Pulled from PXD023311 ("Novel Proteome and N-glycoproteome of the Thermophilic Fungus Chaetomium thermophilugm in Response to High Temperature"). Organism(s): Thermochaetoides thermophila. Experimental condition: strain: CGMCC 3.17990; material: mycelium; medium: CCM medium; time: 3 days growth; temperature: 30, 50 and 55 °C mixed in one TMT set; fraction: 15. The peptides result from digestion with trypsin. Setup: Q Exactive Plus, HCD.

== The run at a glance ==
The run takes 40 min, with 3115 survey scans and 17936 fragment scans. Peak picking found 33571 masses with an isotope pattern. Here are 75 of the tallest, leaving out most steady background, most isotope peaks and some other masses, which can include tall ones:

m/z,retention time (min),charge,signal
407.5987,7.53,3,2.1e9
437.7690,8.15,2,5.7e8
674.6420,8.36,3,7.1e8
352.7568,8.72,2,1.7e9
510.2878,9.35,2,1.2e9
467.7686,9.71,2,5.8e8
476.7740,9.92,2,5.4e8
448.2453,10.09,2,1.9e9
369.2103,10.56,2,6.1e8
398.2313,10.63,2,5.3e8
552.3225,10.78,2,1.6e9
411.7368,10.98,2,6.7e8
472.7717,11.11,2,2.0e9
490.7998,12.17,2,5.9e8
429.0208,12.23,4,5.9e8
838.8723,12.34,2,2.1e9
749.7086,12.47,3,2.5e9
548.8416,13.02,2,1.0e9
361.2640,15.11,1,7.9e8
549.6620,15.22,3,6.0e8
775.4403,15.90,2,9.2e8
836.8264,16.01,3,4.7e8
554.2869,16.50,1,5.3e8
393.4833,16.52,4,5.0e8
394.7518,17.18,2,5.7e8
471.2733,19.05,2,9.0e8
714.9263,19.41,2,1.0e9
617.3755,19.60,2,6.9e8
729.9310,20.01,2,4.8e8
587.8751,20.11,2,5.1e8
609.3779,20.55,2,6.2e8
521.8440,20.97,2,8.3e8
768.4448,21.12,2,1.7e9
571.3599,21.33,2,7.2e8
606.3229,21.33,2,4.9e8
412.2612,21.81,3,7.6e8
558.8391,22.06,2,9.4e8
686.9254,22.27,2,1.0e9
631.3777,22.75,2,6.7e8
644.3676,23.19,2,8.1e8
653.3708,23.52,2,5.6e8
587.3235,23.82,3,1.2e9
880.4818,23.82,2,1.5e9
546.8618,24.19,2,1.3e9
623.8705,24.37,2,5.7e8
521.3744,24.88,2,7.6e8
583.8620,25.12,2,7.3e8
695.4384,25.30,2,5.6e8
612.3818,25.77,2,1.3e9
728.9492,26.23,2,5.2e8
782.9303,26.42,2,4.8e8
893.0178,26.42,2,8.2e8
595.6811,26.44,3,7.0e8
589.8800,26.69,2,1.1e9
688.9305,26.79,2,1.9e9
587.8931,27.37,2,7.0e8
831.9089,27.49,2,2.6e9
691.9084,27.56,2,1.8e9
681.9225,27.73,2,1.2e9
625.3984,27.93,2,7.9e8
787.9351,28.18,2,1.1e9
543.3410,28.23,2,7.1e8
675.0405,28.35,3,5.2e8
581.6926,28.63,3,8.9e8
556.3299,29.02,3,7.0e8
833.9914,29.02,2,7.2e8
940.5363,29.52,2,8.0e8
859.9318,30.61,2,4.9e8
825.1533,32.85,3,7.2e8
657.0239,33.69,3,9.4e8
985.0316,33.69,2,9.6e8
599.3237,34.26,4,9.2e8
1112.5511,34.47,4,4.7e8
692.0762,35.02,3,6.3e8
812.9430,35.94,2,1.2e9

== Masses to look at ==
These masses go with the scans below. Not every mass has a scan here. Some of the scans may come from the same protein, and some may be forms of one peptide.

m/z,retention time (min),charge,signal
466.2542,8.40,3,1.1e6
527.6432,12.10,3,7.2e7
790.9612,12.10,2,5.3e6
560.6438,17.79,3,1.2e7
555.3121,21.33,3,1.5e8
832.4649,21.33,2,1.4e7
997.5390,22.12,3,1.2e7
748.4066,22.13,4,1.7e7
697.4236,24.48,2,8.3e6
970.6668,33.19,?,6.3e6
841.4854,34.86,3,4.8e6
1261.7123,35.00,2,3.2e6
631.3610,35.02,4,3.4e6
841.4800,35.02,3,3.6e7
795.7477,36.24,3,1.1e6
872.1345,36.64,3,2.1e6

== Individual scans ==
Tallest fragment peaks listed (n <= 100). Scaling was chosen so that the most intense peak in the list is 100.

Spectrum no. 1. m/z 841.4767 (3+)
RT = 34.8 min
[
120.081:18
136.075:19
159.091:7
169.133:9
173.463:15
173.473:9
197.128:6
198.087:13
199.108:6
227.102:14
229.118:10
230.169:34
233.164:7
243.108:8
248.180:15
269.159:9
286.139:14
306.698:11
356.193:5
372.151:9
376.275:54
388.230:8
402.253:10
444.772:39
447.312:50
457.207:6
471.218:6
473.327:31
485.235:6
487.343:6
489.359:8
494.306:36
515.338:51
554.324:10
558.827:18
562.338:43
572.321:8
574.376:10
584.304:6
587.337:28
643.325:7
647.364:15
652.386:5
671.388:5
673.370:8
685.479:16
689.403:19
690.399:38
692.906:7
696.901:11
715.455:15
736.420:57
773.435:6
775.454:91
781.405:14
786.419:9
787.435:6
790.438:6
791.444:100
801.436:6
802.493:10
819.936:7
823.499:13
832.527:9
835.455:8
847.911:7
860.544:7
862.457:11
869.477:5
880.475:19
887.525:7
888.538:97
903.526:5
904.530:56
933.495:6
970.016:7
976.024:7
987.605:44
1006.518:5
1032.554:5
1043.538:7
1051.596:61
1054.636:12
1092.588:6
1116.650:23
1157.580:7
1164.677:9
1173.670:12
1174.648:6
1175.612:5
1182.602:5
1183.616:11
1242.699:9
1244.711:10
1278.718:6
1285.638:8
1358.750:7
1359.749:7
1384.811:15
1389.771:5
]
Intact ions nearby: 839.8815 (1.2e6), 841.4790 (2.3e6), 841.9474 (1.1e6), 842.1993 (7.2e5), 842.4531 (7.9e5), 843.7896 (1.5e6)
Sequence: [+229.1629]-ATIPYIVEGANLFITQDAK[+229.1629] (99%)
Matched peaks:
- 791.444: y5
- 888.538: b6
- 775.454: b5
- 1051.596: y7
- 904.530: y6
- 376.275: y1
- 515.338: b3
- 447.312: y2
- 987.605: b7
- 562.338: y3
- 690.399: y4
- 230.169: cleaved tag
- 1116.650: b8
- 136.075: immonium Y
- 120.081: immonium F
- 286.139: int VEG
- 1173.670: b9
- 1244.711: b10
- 402.253: b2
- 229.118: int VE
- 1164.677: y8
- 372.151: int EGAN
- 243.108: int GAN
- 673.370: y4-NH3
- 860.544: a6
- 1359.749: b11 isotope
- 1358.750: b11
- 1278.718: y9
- 487.343: a3
- 773.435: y5-H2O
- 356.193: int GANL

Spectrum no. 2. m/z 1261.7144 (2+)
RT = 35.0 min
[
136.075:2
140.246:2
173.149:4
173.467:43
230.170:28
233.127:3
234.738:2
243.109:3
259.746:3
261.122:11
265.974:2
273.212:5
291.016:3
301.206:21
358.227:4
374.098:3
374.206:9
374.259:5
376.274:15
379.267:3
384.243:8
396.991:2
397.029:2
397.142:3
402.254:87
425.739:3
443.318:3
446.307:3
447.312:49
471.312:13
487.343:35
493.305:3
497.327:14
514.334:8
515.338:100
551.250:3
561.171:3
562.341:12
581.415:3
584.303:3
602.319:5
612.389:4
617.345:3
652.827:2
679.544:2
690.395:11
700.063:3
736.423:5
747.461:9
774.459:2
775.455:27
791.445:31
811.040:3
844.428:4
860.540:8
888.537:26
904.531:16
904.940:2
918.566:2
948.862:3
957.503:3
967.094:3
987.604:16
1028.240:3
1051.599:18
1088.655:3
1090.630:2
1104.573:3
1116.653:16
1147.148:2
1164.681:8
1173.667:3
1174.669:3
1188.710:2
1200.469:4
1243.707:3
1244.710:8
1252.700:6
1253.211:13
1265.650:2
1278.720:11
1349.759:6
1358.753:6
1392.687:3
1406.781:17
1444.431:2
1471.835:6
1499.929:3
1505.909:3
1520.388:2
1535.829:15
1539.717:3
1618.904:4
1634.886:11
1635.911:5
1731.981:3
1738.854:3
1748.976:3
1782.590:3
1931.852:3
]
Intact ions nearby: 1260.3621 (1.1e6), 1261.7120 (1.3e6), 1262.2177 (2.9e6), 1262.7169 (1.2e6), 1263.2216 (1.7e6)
Same neutral mass as scan 1, at another charge and at about the same time. Recurring here: that scan's y2, y3, y4, y5, y6, y7, y8 and y9.
Sequence: [+229.1629]-ATIPYIVEGANLFITQDAK[+229.1629] (99%)
Matched peaks:
- 515.338: b3
- 402.254: b2
- 447.312: y2
- 487.343: a3
- 791.445: y5
- 230.170: cleaved tag
- 775.455: b5
- 888.537: b6
- 301.206: b1
- 1051.599: y7
- 1406.781: y11
- 987.604: b7
- 904.531: y6
- 1116.653: b8
- 376.274: y1
- 1535.829: y12
- 497.327: b3-H2O
- 1253.211: prec-NH3++
- 562.341: y3
- 690.395: y4
- 1278.720: y9
- 261.122: int PY
- 1634.886: y13
- 374.206: int IPY
- 747.461: a5
- 860.540: a6
- 1244.710: b10
- 1164.681: y8
- 384.243: b2-H2O
- 1358.753: b11
- 1471.835: b12
- 1349.759: y10
- 1252.700: prec-H2O++
- 374.259: a2
- 602.319: int PYIVE
- 273.212: a1
- 612.389: b4
- 1618.904: b13
- 1174.669: b9 isotope
- 233.127: int PY-CO
- 1173.667: b9
- 1731.981: b14
- 1088.655: a8
- 243.109: int GAN
- 136.075: immonium Y

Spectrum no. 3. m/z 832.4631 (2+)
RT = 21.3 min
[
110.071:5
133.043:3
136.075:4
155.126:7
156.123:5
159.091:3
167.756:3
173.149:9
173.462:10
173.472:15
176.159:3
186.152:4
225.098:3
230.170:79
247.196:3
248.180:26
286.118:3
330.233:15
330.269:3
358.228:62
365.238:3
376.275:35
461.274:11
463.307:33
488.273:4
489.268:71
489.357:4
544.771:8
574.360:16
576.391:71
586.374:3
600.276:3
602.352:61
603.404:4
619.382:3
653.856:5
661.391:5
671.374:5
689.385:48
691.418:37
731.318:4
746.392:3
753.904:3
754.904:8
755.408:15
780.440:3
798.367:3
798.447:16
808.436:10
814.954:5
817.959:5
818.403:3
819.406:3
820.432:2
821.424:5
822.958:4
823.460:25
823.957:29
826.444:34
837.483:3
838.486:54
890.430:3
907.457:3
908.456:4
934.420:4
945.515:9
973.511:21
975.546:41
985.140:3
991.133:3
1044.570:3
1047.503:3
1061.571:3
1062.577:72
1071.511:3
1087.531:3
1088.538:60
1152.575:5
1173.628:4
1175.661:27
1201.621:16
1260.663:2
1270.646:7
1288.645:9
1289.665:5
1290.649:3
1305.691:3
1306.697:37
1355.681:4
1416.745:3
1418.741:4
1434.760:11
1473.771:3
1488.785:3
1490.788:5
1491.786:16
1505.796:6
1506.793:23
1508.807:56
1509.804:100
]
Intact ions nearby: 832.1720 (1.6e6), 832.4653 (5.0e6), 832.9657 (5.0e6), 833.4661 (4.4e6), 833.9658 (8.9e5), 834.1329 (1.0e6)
Sequence: [+229.1629]-QMISHFDLSK[+229.1629] (99%)
Matched peaks:
- 230.170: cleaved tag
- 1062.577: y7
- 489.268: b2
- 576.391: y3
- 358.228: b1
- 602.352: b3
- 1088.538: b7
- 838.486: y5
- 689.385: b4
- 975.546: y6
- 1306.697: y9
- 691.418: y4
- 376.275: y1
- 826.444: b5
- 463.307: y2
- 823.957: prec-NH3++
- 1175.661: y8
- 823.460: prec-H2O++
- 973.511: b6
- 574.360: a3
- 1201.621: b8
- 798.447: a5
- 330.233: a1
- 461.274: a2
- 808.436: b5-H2O
- 945.515: a6
- 1288.645: b9
- 544.771: b7++
- 1270.646: b9-H2O
- 653.856: y9++
- 110.071: immonium H
- 1289.665: y9-NH3
- 671.374: b4-H2O
- 661.391: a4
- 1173.628: a8
- 488.273: y6++
- 1044.570: y7-H2O
- 1071.511: b7-NH3
- 225.098: int SH
- 1260.663: a9

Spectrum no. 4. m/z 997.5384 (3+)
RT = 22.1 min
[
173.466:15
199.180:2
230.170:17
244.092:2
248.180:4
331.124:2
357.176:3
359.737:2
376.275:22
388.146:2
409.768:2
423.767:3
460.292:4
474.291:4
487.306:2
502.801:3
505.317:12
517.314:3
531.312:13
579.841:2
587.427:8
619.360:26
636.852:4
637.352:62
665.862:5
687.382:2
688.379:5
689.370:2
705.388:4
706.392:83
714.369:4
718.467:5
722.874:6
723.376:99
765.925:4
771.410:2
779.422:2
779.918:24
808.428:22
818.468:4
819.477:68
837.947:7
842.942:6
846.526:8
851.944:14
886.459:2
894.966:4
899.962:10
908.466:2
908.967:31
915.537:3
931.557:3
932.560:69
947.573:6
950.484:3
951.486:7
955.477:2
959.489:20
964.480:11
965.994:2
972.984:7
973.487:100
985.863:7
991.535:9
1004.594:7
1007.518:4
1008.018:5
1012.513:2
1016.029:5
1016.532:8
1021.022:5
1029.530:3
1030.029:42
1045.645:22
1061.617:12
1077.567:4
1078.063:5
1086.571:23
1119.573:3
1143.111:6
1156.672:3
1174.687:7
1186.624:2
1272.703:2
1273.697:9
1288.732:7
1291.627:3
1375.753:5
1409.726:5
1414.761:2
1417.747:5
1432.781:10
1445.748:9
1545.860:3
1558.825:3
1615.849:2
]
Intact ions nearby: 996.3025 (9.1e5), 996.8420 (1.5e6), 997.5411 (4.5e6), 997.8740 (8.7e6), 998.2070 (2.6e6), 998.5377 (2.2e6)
Sequence: [+229.1629]-K[+229.1629]MQTGGPDGDLGSNEILLSNEK[+229.1629] (99%)
Matched peaks:
- 973.487: b15++
- 723.376: b10++
- 706.392: y4
- 932.560: y6
- 819.477: y5
- 637.352: b8++
- 1030.029: b16++
- 908.967: b14++
- 619.360: y3
- 779.918: b11++
- 1086.571: b17++
- 376.275: y1
- 808.428: b12++
- 1045.645: y7
- 230.170: cleaved tag
- 851.944: b13++
- 531.312: b6++
- 1061.617: b6
- 505.317: y2
- 964.480: b15-H2O++
- 1432.781: y11
- 899.962: b14-H2O++
- 1273.697: b8
- 991.535: prec-H2O+++
- 1445.748: b10
- 587.427: b1
- 846.526: b3
- 1288.732: y9
- 1174.687: y8
- 1004.594: b5
- 947.573: b4
- 842.942: b13-H2O++
- 1143.111: b18++
- 1078.063: b17-NH3++
- 665.862: b9++
- 1417.747: a10
- 1375.753: y10
- 718.467: b2
- 688.379: y10++
- 1021.022: b16-H2O++
- 714.369: b10-H2O++
- 1077.567: b17-H2O++
- 474.291: b4++
- 502.801: b5++
- 423.767: b3++
- 1545.860: y12
- 915.537: y6-NH3
- 1156.672: y8-H2O
- 1558.825: b11
- 357.176: int NEI
- 1615.849: b12
- 388.146: int GSNE
- 579.841: b7++
- 244.092: int NE
- 359.737: b2++
- 331.124: int SNE
- 689.370: y4-NH3
- 908.466: y15-NH3++
- 771.410: b11-NH3++
- 487.306: y2-H2O
- 1414.761: y11-H2O
- 1186.624: b19++

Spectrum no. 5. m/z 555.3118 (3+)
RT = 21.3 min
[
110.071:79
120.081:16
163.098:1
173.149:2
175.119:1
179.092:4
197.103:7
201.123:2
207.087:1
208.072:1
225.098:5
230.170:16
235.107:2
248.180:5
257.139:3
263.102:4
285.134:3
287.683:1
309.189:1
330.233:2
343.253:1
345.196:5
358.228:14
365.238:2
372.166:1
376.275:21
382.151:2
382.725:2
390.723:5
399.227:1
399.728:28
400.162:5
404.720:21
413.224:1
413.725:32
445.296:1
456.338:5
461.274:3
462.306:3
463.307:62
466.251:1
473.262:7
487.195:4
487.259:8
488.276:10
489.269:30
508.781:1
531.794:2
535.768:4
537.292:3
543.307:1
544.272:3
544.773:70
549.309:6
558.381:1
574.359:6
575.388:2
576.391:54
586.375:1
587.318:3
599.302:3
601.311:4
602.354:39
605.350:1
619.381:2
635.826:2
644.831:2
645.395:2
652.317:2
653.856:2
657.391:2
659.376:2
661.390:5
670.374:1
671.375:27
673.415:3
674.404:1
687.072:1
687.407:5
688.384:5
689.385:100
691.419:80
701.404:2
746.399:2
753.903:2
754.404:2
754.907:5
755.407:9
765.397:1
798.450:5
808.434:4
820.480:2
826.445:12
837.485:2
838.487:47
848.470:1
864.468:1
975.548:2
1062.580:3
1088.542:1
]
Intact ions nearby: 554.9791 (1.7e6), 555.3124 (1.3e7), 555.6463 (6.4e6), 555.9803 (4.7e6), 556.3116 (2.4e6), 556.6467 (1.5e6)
Same neutral mass as scan 3, at another charge and at about the same time. Recurring here: scan 3's y2, y3, y4, y5, y6, y6++, y7 and y9++.
Sequence: [+229.1629]-QMISHFDLSK[+229.1629] (99%)
Matched peaks:
- 689.385: b4
- 691.419: y4
- 110.071: immonium H
- 544.773: b7++
- 463.307: y2
- 576.391: y3
- 838.487: y5
- 602.354: b3
- 413.725: b5++
- 489.269: b2
- 671.375: b4-H2O
- 376.275: y1
- 404.720: b5-H2O++
- 120.081: immonium F
- 230.170: cleaved tag
- 358.228: b1
- 826.445: b5
- 488.276: y6++
- 487.259: b6++
- 197.103: int SH-CO
- 549.309: prec-H2O+++
- 574.359: a3
- 661.390: a4
- 798.450: a5
- 225.098: int SH
- 400.162: int HFD
- 535.768: b7-H2O++
- 263.102: int FD
- 601.311: b8++
- 487.195: int SHFD
- 808.434: b5-H2O
- 285.134: int HF
- 257.139: int HF-CO
- 673.415: y4-H2O
- 461.274: a2
- 1062.580: y7
- 235.107: int FD-CO
- 644.831: b9++
- 975.548: y6
- 531.794: y7++
- 820.480: y5-H2O
- 330.233: a1
- 635.826: b9-H2O++
- 201.123: int IS
- 653.856: y9++
- 445.296: y2-H2O
- 558.381: y3-H2O
- 1088.542: b7
- 372.166: int SHF
- 207.087: int SH-H2O

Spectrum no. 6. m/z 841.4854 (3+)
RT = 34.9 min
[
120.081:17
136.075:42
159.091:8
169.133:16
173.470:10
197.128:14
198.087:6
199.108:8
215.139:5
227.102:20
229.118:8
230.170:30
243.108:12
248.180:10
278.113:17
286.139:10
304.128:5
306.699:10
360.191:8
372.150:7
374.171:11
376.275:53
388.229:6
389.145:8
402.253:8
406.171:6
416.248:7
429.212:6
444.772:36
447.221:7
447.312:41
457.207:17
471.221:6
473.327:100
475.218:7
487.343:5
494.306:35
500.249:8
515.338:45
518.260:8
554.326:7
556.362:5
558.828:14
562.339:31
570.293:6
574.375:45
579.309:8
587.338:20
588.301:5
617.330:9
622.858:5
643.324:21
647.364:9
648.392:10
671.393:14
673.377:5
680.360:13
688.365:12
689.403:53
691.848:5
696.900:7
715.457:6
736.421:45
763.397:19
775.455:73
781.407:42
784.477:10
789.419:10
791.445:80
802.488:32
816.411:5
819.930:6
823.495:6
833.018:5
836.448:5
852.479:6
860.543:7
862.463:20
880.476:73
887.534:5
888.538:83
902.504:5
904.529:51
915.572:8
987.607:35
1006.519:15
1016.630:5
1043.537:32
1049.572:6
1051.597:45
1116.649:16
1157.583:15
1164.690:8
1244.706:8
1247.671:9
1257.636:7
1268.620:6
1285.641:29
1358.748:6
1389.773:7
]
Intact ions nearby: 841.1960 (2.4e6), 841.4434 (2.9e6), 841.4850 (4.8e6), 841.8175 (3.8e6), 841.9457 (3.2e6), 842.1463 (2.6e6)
Same neutral mass as scan 2, at another charge and at about the same time. The peaks in common include scan 2's b11, y1, y2, y3, y5, y6, y7 and y8.
Sequence: [+229.1629]-ATIPYIVEGANLFITQDAK[+229.1629] (90%)
Matched peaks:
- 888.538: b6
- 791.445: y5
- 775.455: b5
- 376.275: y1
- 904.529: y6
- 1051.597: y7
- 515.338: b3
- 136.075: immonium Y
- 447.312: y2
- 987.607: b7
- 562.339: y3
- 230.170: cleaved tag
- 120.081: immonium F
- 1116.649: b8
- 243.108: int GAN
- 286.139: int VEG
- 1164.690: y8
- 1244.706: b10
- 402.253: b2
- 372.150: int EGAN
- 860.543: a6
- 1358.748: b11
- 673.377: y4-NH3
- 487.343: a3

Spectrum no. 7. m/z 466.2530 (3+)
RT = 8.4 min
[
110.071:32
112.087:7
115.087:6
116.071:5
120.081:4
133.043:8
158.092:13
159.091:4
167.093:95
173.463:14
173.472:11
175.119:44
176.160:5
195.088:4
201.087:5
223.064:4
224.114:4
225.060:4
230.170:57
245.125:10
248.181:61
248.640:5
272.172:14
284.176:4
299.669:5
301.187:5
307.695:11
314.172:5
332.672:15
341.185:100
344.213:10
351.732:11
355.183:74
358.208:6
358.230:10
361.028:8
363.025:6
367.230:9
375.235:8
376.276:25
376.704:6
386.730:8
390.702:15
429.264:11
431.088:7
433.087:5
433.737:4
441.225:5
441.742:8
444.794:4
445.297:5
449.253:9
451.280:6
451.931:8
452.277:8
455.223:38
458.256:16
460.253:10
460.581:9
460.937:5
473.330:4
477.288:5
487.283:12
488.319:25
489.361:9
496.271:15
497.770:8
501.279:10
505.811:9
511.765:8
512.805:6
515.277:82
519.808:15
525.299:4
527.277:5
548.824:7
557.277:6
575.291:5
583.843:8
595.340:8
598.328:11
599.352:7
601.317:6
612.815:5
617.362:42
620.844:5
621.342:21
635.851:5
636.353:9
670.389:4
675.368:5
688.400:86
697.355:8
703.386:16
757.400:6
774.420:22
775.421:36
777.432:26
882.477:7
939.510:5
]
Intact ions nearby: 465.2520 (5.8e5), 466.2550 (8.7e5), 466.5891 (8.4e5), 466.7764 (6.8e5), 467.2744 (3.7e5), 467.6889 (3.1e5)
Sequence: [+229.1629]-NNGH[+57.0215]AEILSR (90%)
Matched peaks:
- 688.400: y6
- 515.277: b3
- 355.183: b4++
- 230.170: cleaved tag
- 175.119: y1
- 617.362: y5
- 455.223: b6++
- 110.071: immonium H
- 488.319: y4
- 458.256: b2
- 390.702: b5++
- 158.092: y1-NH3
- 487.283: a3
- 344.213: b1
- 245.125: y2-NH3
- 460.253: prec-H2O+++
- 460.581: prec-NH3+++
- 375.235: y3
- 511.765: b7++
- 441.742: y7++
- 599.352: y5-H2O
- 112.087: immonium R-NH3
- 882.477: y7
- 358.208: y3-NH3
- 527.277: y9++
- 441.225: b2-NH3
- 314.172: int AEI
- 939.510: y8
- 670.389: y6-H2O

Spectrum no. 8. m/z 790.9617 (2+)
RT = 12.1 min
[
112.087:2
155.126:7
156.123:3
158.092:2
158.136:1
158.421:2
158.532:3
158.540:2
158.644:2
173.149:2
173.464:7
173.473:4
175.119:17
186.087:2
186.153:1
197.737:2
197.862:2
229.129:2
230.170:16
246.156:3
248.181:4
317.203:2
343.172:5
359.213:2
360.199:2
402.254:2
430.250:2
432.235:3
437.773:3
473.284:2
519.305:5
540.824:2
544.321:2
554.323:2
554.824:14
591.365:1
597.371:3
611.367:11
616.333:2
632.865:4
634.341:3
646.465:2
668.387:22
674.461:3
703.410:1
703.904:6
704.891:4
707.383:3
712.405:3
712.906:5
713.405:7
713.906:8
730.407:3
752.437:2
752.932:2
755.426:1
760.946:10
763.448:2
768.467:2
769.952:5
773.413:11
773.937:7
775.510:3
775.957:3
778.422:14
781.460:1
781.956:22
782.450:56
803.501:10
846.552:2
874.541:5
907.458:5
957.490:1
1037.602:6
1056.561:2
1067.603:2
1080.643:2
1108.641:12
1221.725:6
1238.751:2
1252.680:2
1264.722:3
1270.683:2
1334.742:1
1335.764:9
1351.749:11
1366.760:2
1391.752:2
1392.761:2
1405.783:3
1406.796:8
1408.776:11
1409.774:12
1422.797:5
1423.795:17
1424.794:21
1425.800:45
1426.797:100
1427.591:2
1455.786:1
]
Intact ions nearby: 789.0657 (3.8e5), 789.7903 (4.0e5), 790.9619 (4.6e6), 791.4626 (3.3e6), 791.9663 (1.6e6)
Sequence: [+229.1629]-SK[+229.1629]EAYAINAR (99%)
Matched peaks:
- 782.450: prec-NH3++
- 781.956: prec-H2O++
- 668.387: b8++
- 175.119: y1
- 230.170: cleaved tag
- 778.422: y7
- 554.824: b6++
- 1108.641: b6
- 611.367: b7++
- 803.501: b3
- 1335.764: b8
- 1406.796: b9
- 1221.725: b7
- 1037.602: b5
- 703.904: b9++
- 874.541: b4
- 343.172: y3-NH3
- 907.458: y8
- 519.305: b5++
- 632.865: y9++
- 775.510: a3
- 707.383: y6
- 674.461: b2
- 1264.722: y9
- 246.156: y2
- 317.203: b1
- 112.087: immonium R-NH3
- 544.321: y5
- 646.465: a2
- 473.284: y4
- 158.092: y1-NH3
- 229.129: y2-NH3
- 360.199: y3
- 1080.643: a6

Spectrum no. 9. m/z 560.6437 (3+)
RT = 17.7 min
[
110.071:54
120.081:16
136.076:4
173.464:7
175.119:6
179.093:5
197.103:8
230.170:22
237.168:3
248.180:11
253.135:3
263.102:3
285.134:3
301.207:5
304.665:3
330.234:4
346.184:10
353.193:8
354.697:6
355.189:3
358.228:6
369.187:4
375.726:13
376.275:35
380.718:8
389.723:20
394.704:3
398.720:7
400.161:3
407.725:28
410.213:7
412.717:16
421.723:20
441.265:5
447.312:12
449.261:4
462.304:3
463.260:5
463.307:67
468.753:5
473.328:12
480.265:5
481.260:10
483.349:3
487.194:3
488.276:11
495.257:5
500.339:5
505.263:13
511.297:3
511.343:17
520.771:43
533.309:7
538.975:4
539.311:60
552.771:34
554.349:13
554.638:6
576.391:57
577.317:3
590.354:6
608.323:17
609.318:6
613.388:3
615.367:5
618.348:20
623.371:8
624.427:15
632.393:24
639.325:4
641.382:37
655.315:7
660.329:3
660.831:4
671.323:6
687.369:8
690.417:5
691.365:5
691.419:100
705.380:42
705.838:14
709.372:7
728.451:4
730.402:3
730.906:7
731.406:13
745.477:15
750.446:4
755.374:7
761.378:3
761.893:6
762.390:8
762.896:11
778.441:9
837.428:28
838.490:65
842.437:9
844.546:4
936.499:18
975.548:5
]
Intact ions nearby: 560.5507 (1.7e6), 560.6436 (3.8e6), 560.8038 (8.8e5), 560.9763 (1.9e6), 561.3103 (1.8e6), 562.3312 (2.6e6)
Relative to scan 5, this peptide measures about 16.00 Da heavier. The peaks in common include that scan's b1, y1, y2, y3, y4, y5, y6 and y6++. Shifted by that mass, divided by the ion's charge: scan 5's b2 to 505.263, b3 to 618.348, b4 to 705.380, b5 to 842.437, b5++ to 421.723.
Sequence: [+229.1629]-QM[+15.9949]ISHFDLSK[+229.1629] (99%)
Matched peaks:
- 691.419: y4
- 463.307: y2
- 838.490: y5
- 539.311: prec-CH4SO+++
- 576.391: y3
- 110.071: immonium H
- 705.380: b4
- 641.382: b4-CH4SO
- 376.275: y1
- 552.771: b7++
- 230.170: cleaved tag
- 421.723: b5++
- 618.348: b3
- 120.081: immonium F
- 412.717: b5-H2O++
- 505.263: b2
- 554.349: b3-CH4SO
- 488.276: y6++
- 778.441: b5-CH4SO
- 842.437: b5
- 687.369: b4-H2O
- 609.318: b8++
- 358.228: b1
- 590.354: a3
- 554.638: prec-H2O+++
- 441.265: b2-CH4SO
- 975.548: y6
- 495.257: b6++
- 330.234: a1
- 263.102: int FD
- 400.161: int HFD
- 285.134: int HF
- 487.194: int SHFD

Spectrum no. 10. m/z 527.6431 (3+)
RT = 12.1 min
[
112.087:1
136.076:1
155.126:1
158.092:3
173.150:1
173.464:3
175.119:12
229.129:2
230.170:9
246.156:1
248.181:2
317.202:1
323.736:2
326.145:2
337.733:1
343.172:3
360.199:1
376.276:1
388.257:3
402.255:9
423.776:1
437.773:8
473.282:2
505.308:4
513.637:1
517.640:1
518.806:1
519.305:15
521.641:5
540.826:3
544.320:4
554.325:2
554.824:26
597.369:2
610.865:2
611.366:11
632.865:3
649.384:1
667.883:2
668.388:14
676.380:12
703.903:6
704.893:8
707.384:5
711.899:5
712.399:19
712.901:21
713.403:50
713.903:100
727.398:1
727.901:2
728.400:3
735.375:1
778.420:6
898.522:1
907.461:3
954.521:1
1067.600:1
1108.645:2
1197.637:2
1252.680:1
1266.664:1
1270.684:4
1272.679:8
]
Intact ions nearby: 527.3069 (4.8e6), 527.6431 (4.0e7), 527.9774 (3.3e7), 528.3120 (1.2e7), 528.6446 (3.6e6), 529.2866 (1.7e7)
The same neutral mass as scan 8, in a different charge state and at about the same time. Recurring here: that scan's y2, y3, y4, y5, y6, y7, y8 and y9++.
Sequence: [+229.1629]-SK[+229.1629]EAYAINAR (99%)
Matched peaks:
- 554.824: b6++
- 519.305: b5++
- 668.388: b8++
- 175.119: y1
- 611.366: b7++
- 402.255: b3++
- 230.170: cleaved tag
- 437.773: b4++
- 778.420: y7
- 703.903: b9++
- 521.641: prec-H2O+++
- 707.384: y6
- 544.320: y5
- 158.092: y1-NH3
- 907.461: y8
- 632.865: y9++
- 343.172: y3-NH3
- 229.129: y2-NH3
- 473.282: y4
- 1108.645: b6
- 112.087: immonium R-NH3
- 136.076: immonium Y
- 360.199: y3
- 337.733: b2++
- 317.202: b1
- 246.156: y2

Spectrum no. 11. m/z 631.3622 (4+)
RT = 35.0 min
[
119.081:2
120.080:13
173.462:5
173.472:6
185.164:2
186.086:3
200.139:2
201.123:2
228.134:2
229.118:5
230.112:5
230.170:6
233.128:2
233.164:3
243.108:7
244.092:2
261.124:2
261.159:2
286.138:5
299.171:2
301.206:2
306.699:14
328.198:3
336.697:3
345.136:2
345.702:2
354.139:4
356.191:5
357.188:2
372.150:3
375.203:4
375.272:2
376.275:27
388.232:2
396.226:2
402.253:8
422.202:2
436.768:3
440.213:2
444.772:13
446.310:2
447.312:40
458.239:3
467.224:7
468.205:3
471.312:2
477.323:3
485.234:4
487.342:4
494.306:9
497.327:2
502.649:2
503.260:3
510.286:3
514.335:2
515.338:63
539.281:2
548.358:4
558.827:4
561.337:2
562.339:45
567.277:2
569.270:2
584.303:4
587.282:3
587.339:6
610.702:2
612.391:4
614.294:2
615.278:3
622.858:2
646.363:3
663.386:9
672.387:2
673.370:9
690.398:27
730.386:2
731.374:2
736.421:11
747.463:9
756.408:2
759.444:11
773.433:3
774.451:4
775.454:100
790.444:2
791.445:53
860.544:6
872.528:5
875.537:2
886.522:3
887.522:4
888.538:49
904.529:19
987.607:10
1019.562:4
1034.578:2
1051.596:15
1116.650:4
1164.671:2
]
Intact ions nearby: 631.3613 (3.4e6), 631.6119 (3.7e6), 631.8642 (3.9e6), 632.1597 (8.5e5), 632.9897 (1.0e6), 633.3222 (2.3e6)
Same neutral mass as scan 2, at another charge and at about the same time. Shared peaks include that scan's y1, y2, y3, y4, y5, y6, y7 and y8.
Sequence: [+229.1629]-ATIPYIVEGANLFITQDAK[+229.1629] (99%)
Matched peaks:
- 775.454: b5
- 515.338: b3
- 791.445: y5
- 888.538: b6
- 562.339: y3
- 447.312: y2
- 376.275: y1
- 690.398: y4
- 904.529: y6
- 1051.596: y7
- 120.080: immonium F
- 987.607: b7
- 747.463: a5
- 673.370: y4-NH3
- 402.253: b2
- 243.108: int GAN
- 230.170: cleaved tag
- 860.544: a6
- 229.118: int VE
- 230.112: int TQ
- 356.191: int GANL
- 286.138: int VEG
- 487.342: a3
- 375.203: int NLF
- 1116.650: b8
- 612.391: b4
- 233.164: int LF-CO
- 336.697: y4-H2O++
- 886.522: y6-H2O
- 372.150: int EGAN
- 773.433: y5-H2O
- 186.086: int AN
- 497.327: b3-H2O
- 1164.671: y8
- 672.387: y4-H2O
- 228.134: int NL
- 261.159: int LF
- 200.139: int NL-CO
- 201.123: int VE-CO
- 299.171: int ANL
- 233.128: int PY-CO
- 301.206: b1
- 261.124: int PY
- 1034.578: y7-NH3
- 345.702: y4++
- 396.226: y5++
- 244.092: int QD
Probably mixed in: [+229.1629]-TSDLILM[+15.9949]VLDATK[+229.1629], 3+, precursor 632.03. Ions: y2 477.323, y3 548.358, b4 646.363, y4 663.386, b5 759.444, b6 872.528, y6 875.537, b7 1019.562

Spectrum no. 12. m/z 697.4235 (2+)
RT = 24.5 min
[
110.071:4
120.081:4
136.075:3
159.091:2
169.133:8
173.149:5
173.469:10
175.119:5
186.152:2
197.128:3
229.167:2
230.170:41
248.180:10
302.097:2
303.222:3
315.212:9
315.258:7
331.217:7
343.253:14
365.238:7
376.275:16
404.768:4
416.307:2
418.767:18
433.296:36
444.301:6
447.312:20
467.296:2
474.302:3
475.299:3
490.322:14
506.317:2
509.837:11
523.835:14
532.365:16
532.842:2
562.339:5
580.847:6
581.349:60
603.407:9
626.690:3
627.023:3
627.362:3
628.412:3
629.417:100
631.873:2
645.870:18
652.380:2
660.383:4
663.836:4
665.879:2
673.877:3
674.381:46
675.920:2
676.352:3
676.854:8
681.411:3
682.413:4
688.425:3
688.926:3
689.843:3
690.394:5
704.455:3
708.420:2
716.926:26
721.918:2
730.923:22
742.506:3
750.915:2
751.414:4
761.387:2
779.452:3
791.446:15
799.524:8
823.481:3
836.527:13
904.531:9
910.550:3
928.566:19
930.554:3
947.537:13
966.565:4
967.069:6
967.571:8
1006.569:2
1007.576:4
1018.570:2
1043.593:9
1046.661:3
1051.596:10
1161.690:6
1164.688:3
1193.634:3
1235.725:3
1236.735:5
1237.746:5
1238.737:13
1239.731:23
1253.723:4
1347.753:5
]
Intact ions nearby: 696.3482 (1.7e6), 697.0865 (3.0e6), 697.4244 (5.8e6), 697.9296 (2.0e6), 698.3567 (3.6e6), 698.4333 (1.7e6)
Relative to scan 1, the neutral mass is about 1128.58 Da lighter. Shared peaks include scan 1's y1, y2, y3, y4, y5, y6 and y7.
Sequence: [+229.1629]-LFITQDAK[+229.1629] (99%)
Matched peaks:
- 230.170: cleaved tag
- 447.312: y2
- 376.275: y1
- 791.446: y5
- 343.253: b1
- 490.322: b2
- 947.537: b6
- 1051.596: y7
- 904.531: y6
- 603.407: b3
- 315.258: a1
- 562.339: y3
- 690.394: y4
- 120.081: immonium F
- 704.455: b4
- 688.926: prec-H2O++ isotope
- 688.425: prec-H2O++
- 1018.570: b7

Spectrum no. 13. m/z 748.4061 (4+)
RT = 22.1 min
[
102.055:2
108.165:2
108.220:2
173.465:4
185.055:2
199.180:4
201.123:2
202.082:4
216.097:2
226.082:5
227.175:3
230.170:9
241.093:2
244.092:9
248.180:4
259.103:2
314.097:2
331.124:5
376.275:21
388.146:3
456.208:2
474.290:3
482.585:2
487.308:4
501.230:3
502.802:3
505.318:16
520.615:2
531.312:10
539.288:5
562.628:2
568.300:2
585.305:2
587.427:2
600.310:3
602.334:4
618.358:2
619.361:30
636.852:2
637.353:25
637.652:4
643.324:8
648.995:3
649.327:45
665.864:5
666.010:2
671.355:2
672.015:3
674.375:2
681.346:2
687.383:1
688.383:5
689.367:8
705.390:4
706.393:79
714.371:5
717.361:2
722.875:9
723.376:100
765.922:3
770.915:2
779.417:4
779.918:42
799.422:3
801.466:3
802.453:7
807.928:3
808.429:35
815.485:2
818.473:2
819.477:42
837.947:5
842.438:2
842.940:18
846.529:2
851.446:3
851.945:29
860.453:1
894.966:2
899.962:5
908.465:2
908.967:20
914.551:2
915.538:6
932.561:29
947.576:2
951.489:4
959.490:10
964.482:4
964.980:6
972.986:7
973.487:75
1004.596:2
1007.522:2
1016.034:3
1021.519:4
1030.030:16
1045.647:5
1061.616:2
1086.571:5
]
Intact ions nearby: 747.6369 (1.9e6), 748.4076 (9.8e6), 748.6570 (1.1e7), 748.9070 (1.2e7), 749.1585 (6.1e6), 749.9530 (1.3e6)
Same neutral mass as scan 4, at another charge and at about the same time. Recurring here: scan 4's y1, y2, y3, y4, y5, y6, y7 and y10++.
Sequence: [+229.1629]-K[+229.1629]MQTGGPDGDLGSNEILLSNEK[+229.1629] (99%)
Matched peaks:
- 723.376: b10++
- 706.393: y4
- 973.487: b15++
- 779.918: b11++
- 819.477: y5
- 808.429: b12++
- 619.361: y3
- 851.945: b13++
- 932.561: y6
- 637.353: b8++
- 376.275: y1
- 908.967: b14++
- 842.940: b13-H2O++
- 505.318: y2
- 1030.030: b16++
- 531.312: b6++
- 230.170: cleaved tag
- 244.092: int NE
- 689.367: y4-NH3
- 802.453: y5-NH3
- 964.980: b15-NH3++
- 915.538: y6-NH3
- 714.371: b10-H2O++
- 899.962: b14-H2O++
- 688.383: y10++
- 1045.647: y7
- 331.124: int SNE
- 1086.571: b17++
- 665.864: b9++
- 226.082: int NE-H2O
- 964.482: b15-H2O++
- 602.334: y3-NH3
- 199.180: int IL-CO
- 1021.519: b16-NH3++
- 202.082: int SN
- 487.308: y2-H2O
- 388.146: int GSNE
- 227.175: int IL
- 799.422: b12-H2O++
- 801.466: y5-H2O
- 502.802: b5++
- 474.290: b4++
- 914.551: y6-H2O
- 1061.616: b6
- 259.103: int GSN
- 102.055: immonium E
- 770.915: b11-H2O++
- 908.465: y15-NH3++
- 201.123: int LS
- 846.529: b3
- 947.576: b4
- 216.097: int TGG
- 241.093: int GSN-H2O
- 1004.596: b5
- 587.427: b1

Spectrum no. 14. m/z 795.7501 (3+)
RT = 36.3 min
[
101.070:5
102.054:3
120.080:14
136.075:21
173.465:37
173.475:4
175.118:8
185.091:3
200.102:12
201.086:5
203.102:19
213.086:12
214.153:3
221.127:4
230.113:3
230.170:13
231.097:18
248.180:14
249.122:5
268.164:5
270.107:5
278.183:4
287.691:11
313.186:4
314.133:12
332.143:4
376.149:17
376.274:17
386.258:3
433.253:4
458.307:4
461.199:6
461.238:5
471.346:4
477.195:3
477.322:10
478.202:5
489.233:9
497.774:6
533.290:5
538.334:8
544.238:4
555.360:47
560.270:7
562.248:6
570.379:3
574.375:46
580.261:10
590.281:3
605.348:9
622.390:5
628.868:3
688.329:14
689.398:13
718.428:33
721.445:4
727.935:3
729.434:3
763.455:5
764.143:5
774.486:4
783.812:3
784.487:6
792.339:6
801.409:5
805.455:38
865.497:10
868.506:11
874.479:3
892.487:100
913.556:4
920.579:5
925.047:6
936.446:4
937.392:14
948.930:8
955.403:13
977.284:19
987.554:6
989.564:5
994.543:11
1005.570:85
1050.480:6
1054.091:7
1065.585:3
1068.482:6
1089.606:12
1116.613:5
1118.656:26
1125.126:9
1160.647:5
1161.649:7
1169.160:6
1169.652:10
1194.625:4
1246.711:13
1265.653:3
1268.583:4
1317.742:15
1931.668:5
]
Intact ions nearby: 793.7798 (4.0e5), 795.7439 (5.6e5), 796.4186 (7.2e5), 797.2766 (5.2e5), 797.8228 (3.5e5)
Sequence: TETFTPDYIAQIISSYPGLIR (99%)
Matched peaks:
- 892.487: y8
- 1005.570: y9
- 555.360: y5
- 805.455: y7
- 718.428: y6
- 1118.656: y10
- 136.075: immonium Y
- 203.102: a2
- 231.097: b2
- 376.149: int PDY
- 1317.742: y12
- 937.392: b8-H2O
- 688.329: int PDYIAQ
- 120.080: immonium F
- 955.403: b8
- 1246.711: y11
- 200.102: int AQ
- 213.086: b2-H2O
- 314.133: b3-H2O
- 580.261: b5
- 489.233: int PDYI
- 175.118: y1
- 538.334: y5-NH3
- 560.270: int PDYIA
- 1068.482: b9
- 987.554: y9-H2O
- 1050.480: b9-H2O
- 792.339: b7
- 562.248: b5-H2O
- 461.199: b4-H2O
- 101.070: immonium Q
- 268.164: int PGL
- 249.122: int TF
- 458.307: y4
- 221.127: int TF-CO
- 332.143: b3
- 278.183: y5++
- 313.186: int IAQ
- 874.479: y8-H2O
- 477.195: int TPDY
- 102.054: immonium E

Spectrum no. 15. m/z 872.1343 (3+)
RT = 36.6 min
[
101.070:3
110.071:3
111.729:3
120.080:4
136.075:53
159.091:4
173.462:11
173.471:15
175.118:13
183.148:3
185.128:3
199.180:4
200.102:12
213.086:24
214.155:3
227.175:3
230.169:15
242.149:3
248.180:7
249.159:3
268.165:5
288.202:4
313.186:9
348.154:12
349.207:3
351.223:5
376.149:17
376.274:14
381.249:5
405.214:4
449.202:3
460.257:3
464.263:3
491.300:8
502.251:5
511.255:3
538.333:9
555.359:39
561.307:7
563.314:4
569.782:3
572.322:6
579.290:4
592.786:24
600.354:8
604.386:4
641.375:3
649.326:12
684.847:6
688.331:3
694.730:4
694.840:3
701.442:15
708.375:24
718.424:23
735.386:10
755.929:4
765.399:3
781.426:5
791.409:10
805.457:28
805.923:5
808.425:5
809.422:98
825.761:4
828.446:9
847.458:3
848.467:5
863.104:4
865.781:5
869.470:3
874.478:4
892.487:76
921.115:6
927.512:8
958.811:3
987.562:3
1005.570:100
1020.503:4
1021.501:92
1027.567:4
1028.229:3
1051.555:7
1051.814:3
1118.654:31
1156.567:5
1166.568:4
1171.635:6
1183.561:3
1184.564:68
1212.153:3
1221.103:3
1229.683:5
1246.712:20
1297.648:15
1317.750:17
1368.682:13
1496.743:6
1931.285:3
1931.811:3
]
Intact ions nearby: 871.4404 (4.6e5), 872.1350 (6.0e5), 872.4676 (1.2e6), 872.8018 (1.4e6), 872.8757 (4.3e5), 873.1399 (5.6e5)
Relative to scan 14, this peptide measures about 229.15 Da heavier. The peaks in common include scan 14's y5, y6, y7, y8, y9, y10, y11 and y12. Shifted by that mass: scan 14's b2 to 460.257, b3 to 561.307, b5 to 809.422, b7 to 1021.501, b8 to 1184.564.
Sequence: [+229.1629]-TETFTPDYIAQIISSYPGLIR (99%)
Matched peaks:
- 1005.570: y9
- 809.422: b5
- 1021.501: b7
- 892.487: y8
- 1184.564: b8
- 136.075: immonium Y
- 555.359: y5
- 1118.654: y10
- 805.457: y7
- 708.375: b4
- 213.086: int PD
- 718.424: y6
- 1246.712: y11
- 1317.750: y12
- 376.149: int PDY
- 230.169: cleaved tag
- 1297.648: b9
- 1368.682: b10
- 175.118: y1
- 200.102: int AQ
- 348.154: int SYP
- 791.409: b5-H2O
- 538.333: y5-NH3
- 313.186: int IAQ
- 561.307: b3
- 1496.743: b11
- 268.165: int PGL
- 1156.567: a8
- 781.426: a5
- 1229.683: y11-NH3
- 381.249: int PGLI
- 874.478: y8-H2O
- 120.080: immonium F
- 288.202: y2
- 199.180: int II-CO
- 214.155: int QI-CO
- 185.128: int IA
- 987.562: y9-H2O
- 688.331: int PDYIAQ
- 242.149: int QI
- 460.257: b2
- 101.070: immonium Q
- 227.175: int II

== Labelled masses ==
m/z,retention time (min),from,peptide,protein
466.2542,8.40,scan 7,[+229.1629]-NNGH[+57.0215]AEILSR,NAD-specific glutamate dehydrogenase (G0S6V6)
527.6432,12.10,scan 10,[+229.1629]-SK[+229.1629]EAYAINAR,NAD-specific glutamate dehydrogenase (G0S6V6)
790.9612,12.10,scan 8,[+229.1629]-SK[+229.1629]EAYAINAR,NAD-specific glutamate dehydrogenase (G0S6V6)
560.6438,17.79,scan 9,[+229.1629]-QM[+15.9949]ISHFDLSK[+229.1629],NAD-specific glutamate dehydrogenase (G0S6V6)
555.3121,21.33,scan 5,[+229.1629]-QMISHFDLSK[+229.1629],NAD-specific glutamate dehydrogenase (G0S6V6)
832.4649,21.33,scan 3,[+229.1629]-QMISHFDLSK[+229.1629],NAD-specific glutamate dehydrogenase (G0S6V6)
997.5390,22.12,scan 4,[+229.1629]-K[+229.1629]MQTGGPDGDLGSNEILLSNEK[+229.1629],NAD-specific glutamate dehydrogenase (G0S6V6)
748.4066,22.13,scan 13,[+229.1629]-K[+229.1629]MQTGGPDGDLGSNEILLSNEK[+229.1629],NAD-specific glutamate dehydrogenase (G0S6V6)
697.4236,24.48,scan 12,[+229.1629]-LFITQDAK[+229.1629],NAD-specific glutamate dehydrogenase (G0S6V6)
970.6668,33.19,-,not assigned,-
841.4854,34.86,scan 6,[+229.1629]-ATIPYIVEGANLFITQDAK[+229.1629],NAD-specific glutamate dehydrogenase (G0S6V6)
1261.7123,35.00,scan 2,[+229.1629]-ATIPYIVEGANLFITQDAK[+229.1629],NAD-specific glutamate dehydrogenase (G0S6V6)
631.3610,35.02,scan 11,[+229.1629]-ATIPYIVEGANLFITQDAK[+229.1629],NAD-specific glutamate dehydrogenase (G0S6V6)
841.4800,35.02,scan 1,[+229.1629]-ATIPYIVEGANLFITQDAK[+229.1629],NAD-specific glutamate dehydrogenase (G0S6V6)
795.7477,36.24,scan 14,TETFTPDYIAQIISSYPGLIR,NAD-specific glutamate dehydrogenase (G0S6V6)
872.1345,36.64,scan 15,[+229.1629]-TETFTPDYIAQIISSYPGLIR,NAD-specific glutamate dehydrogenase (G0S6V6)

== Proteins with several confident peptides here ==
- Scans 1, 2, 3, 4, 5, 6, 7, 8, 9, 10, 11, 12, 13, 14 and 15: 7 peptides of NAD-specific glutamate dehydrogenase (CTHT_0027020, G0S6V6, Chaetomium thermophilum). These scans cover residues 448-457, 464-484, 611-620, 769-790, 820-829 and 897-915 of its 1103 residues.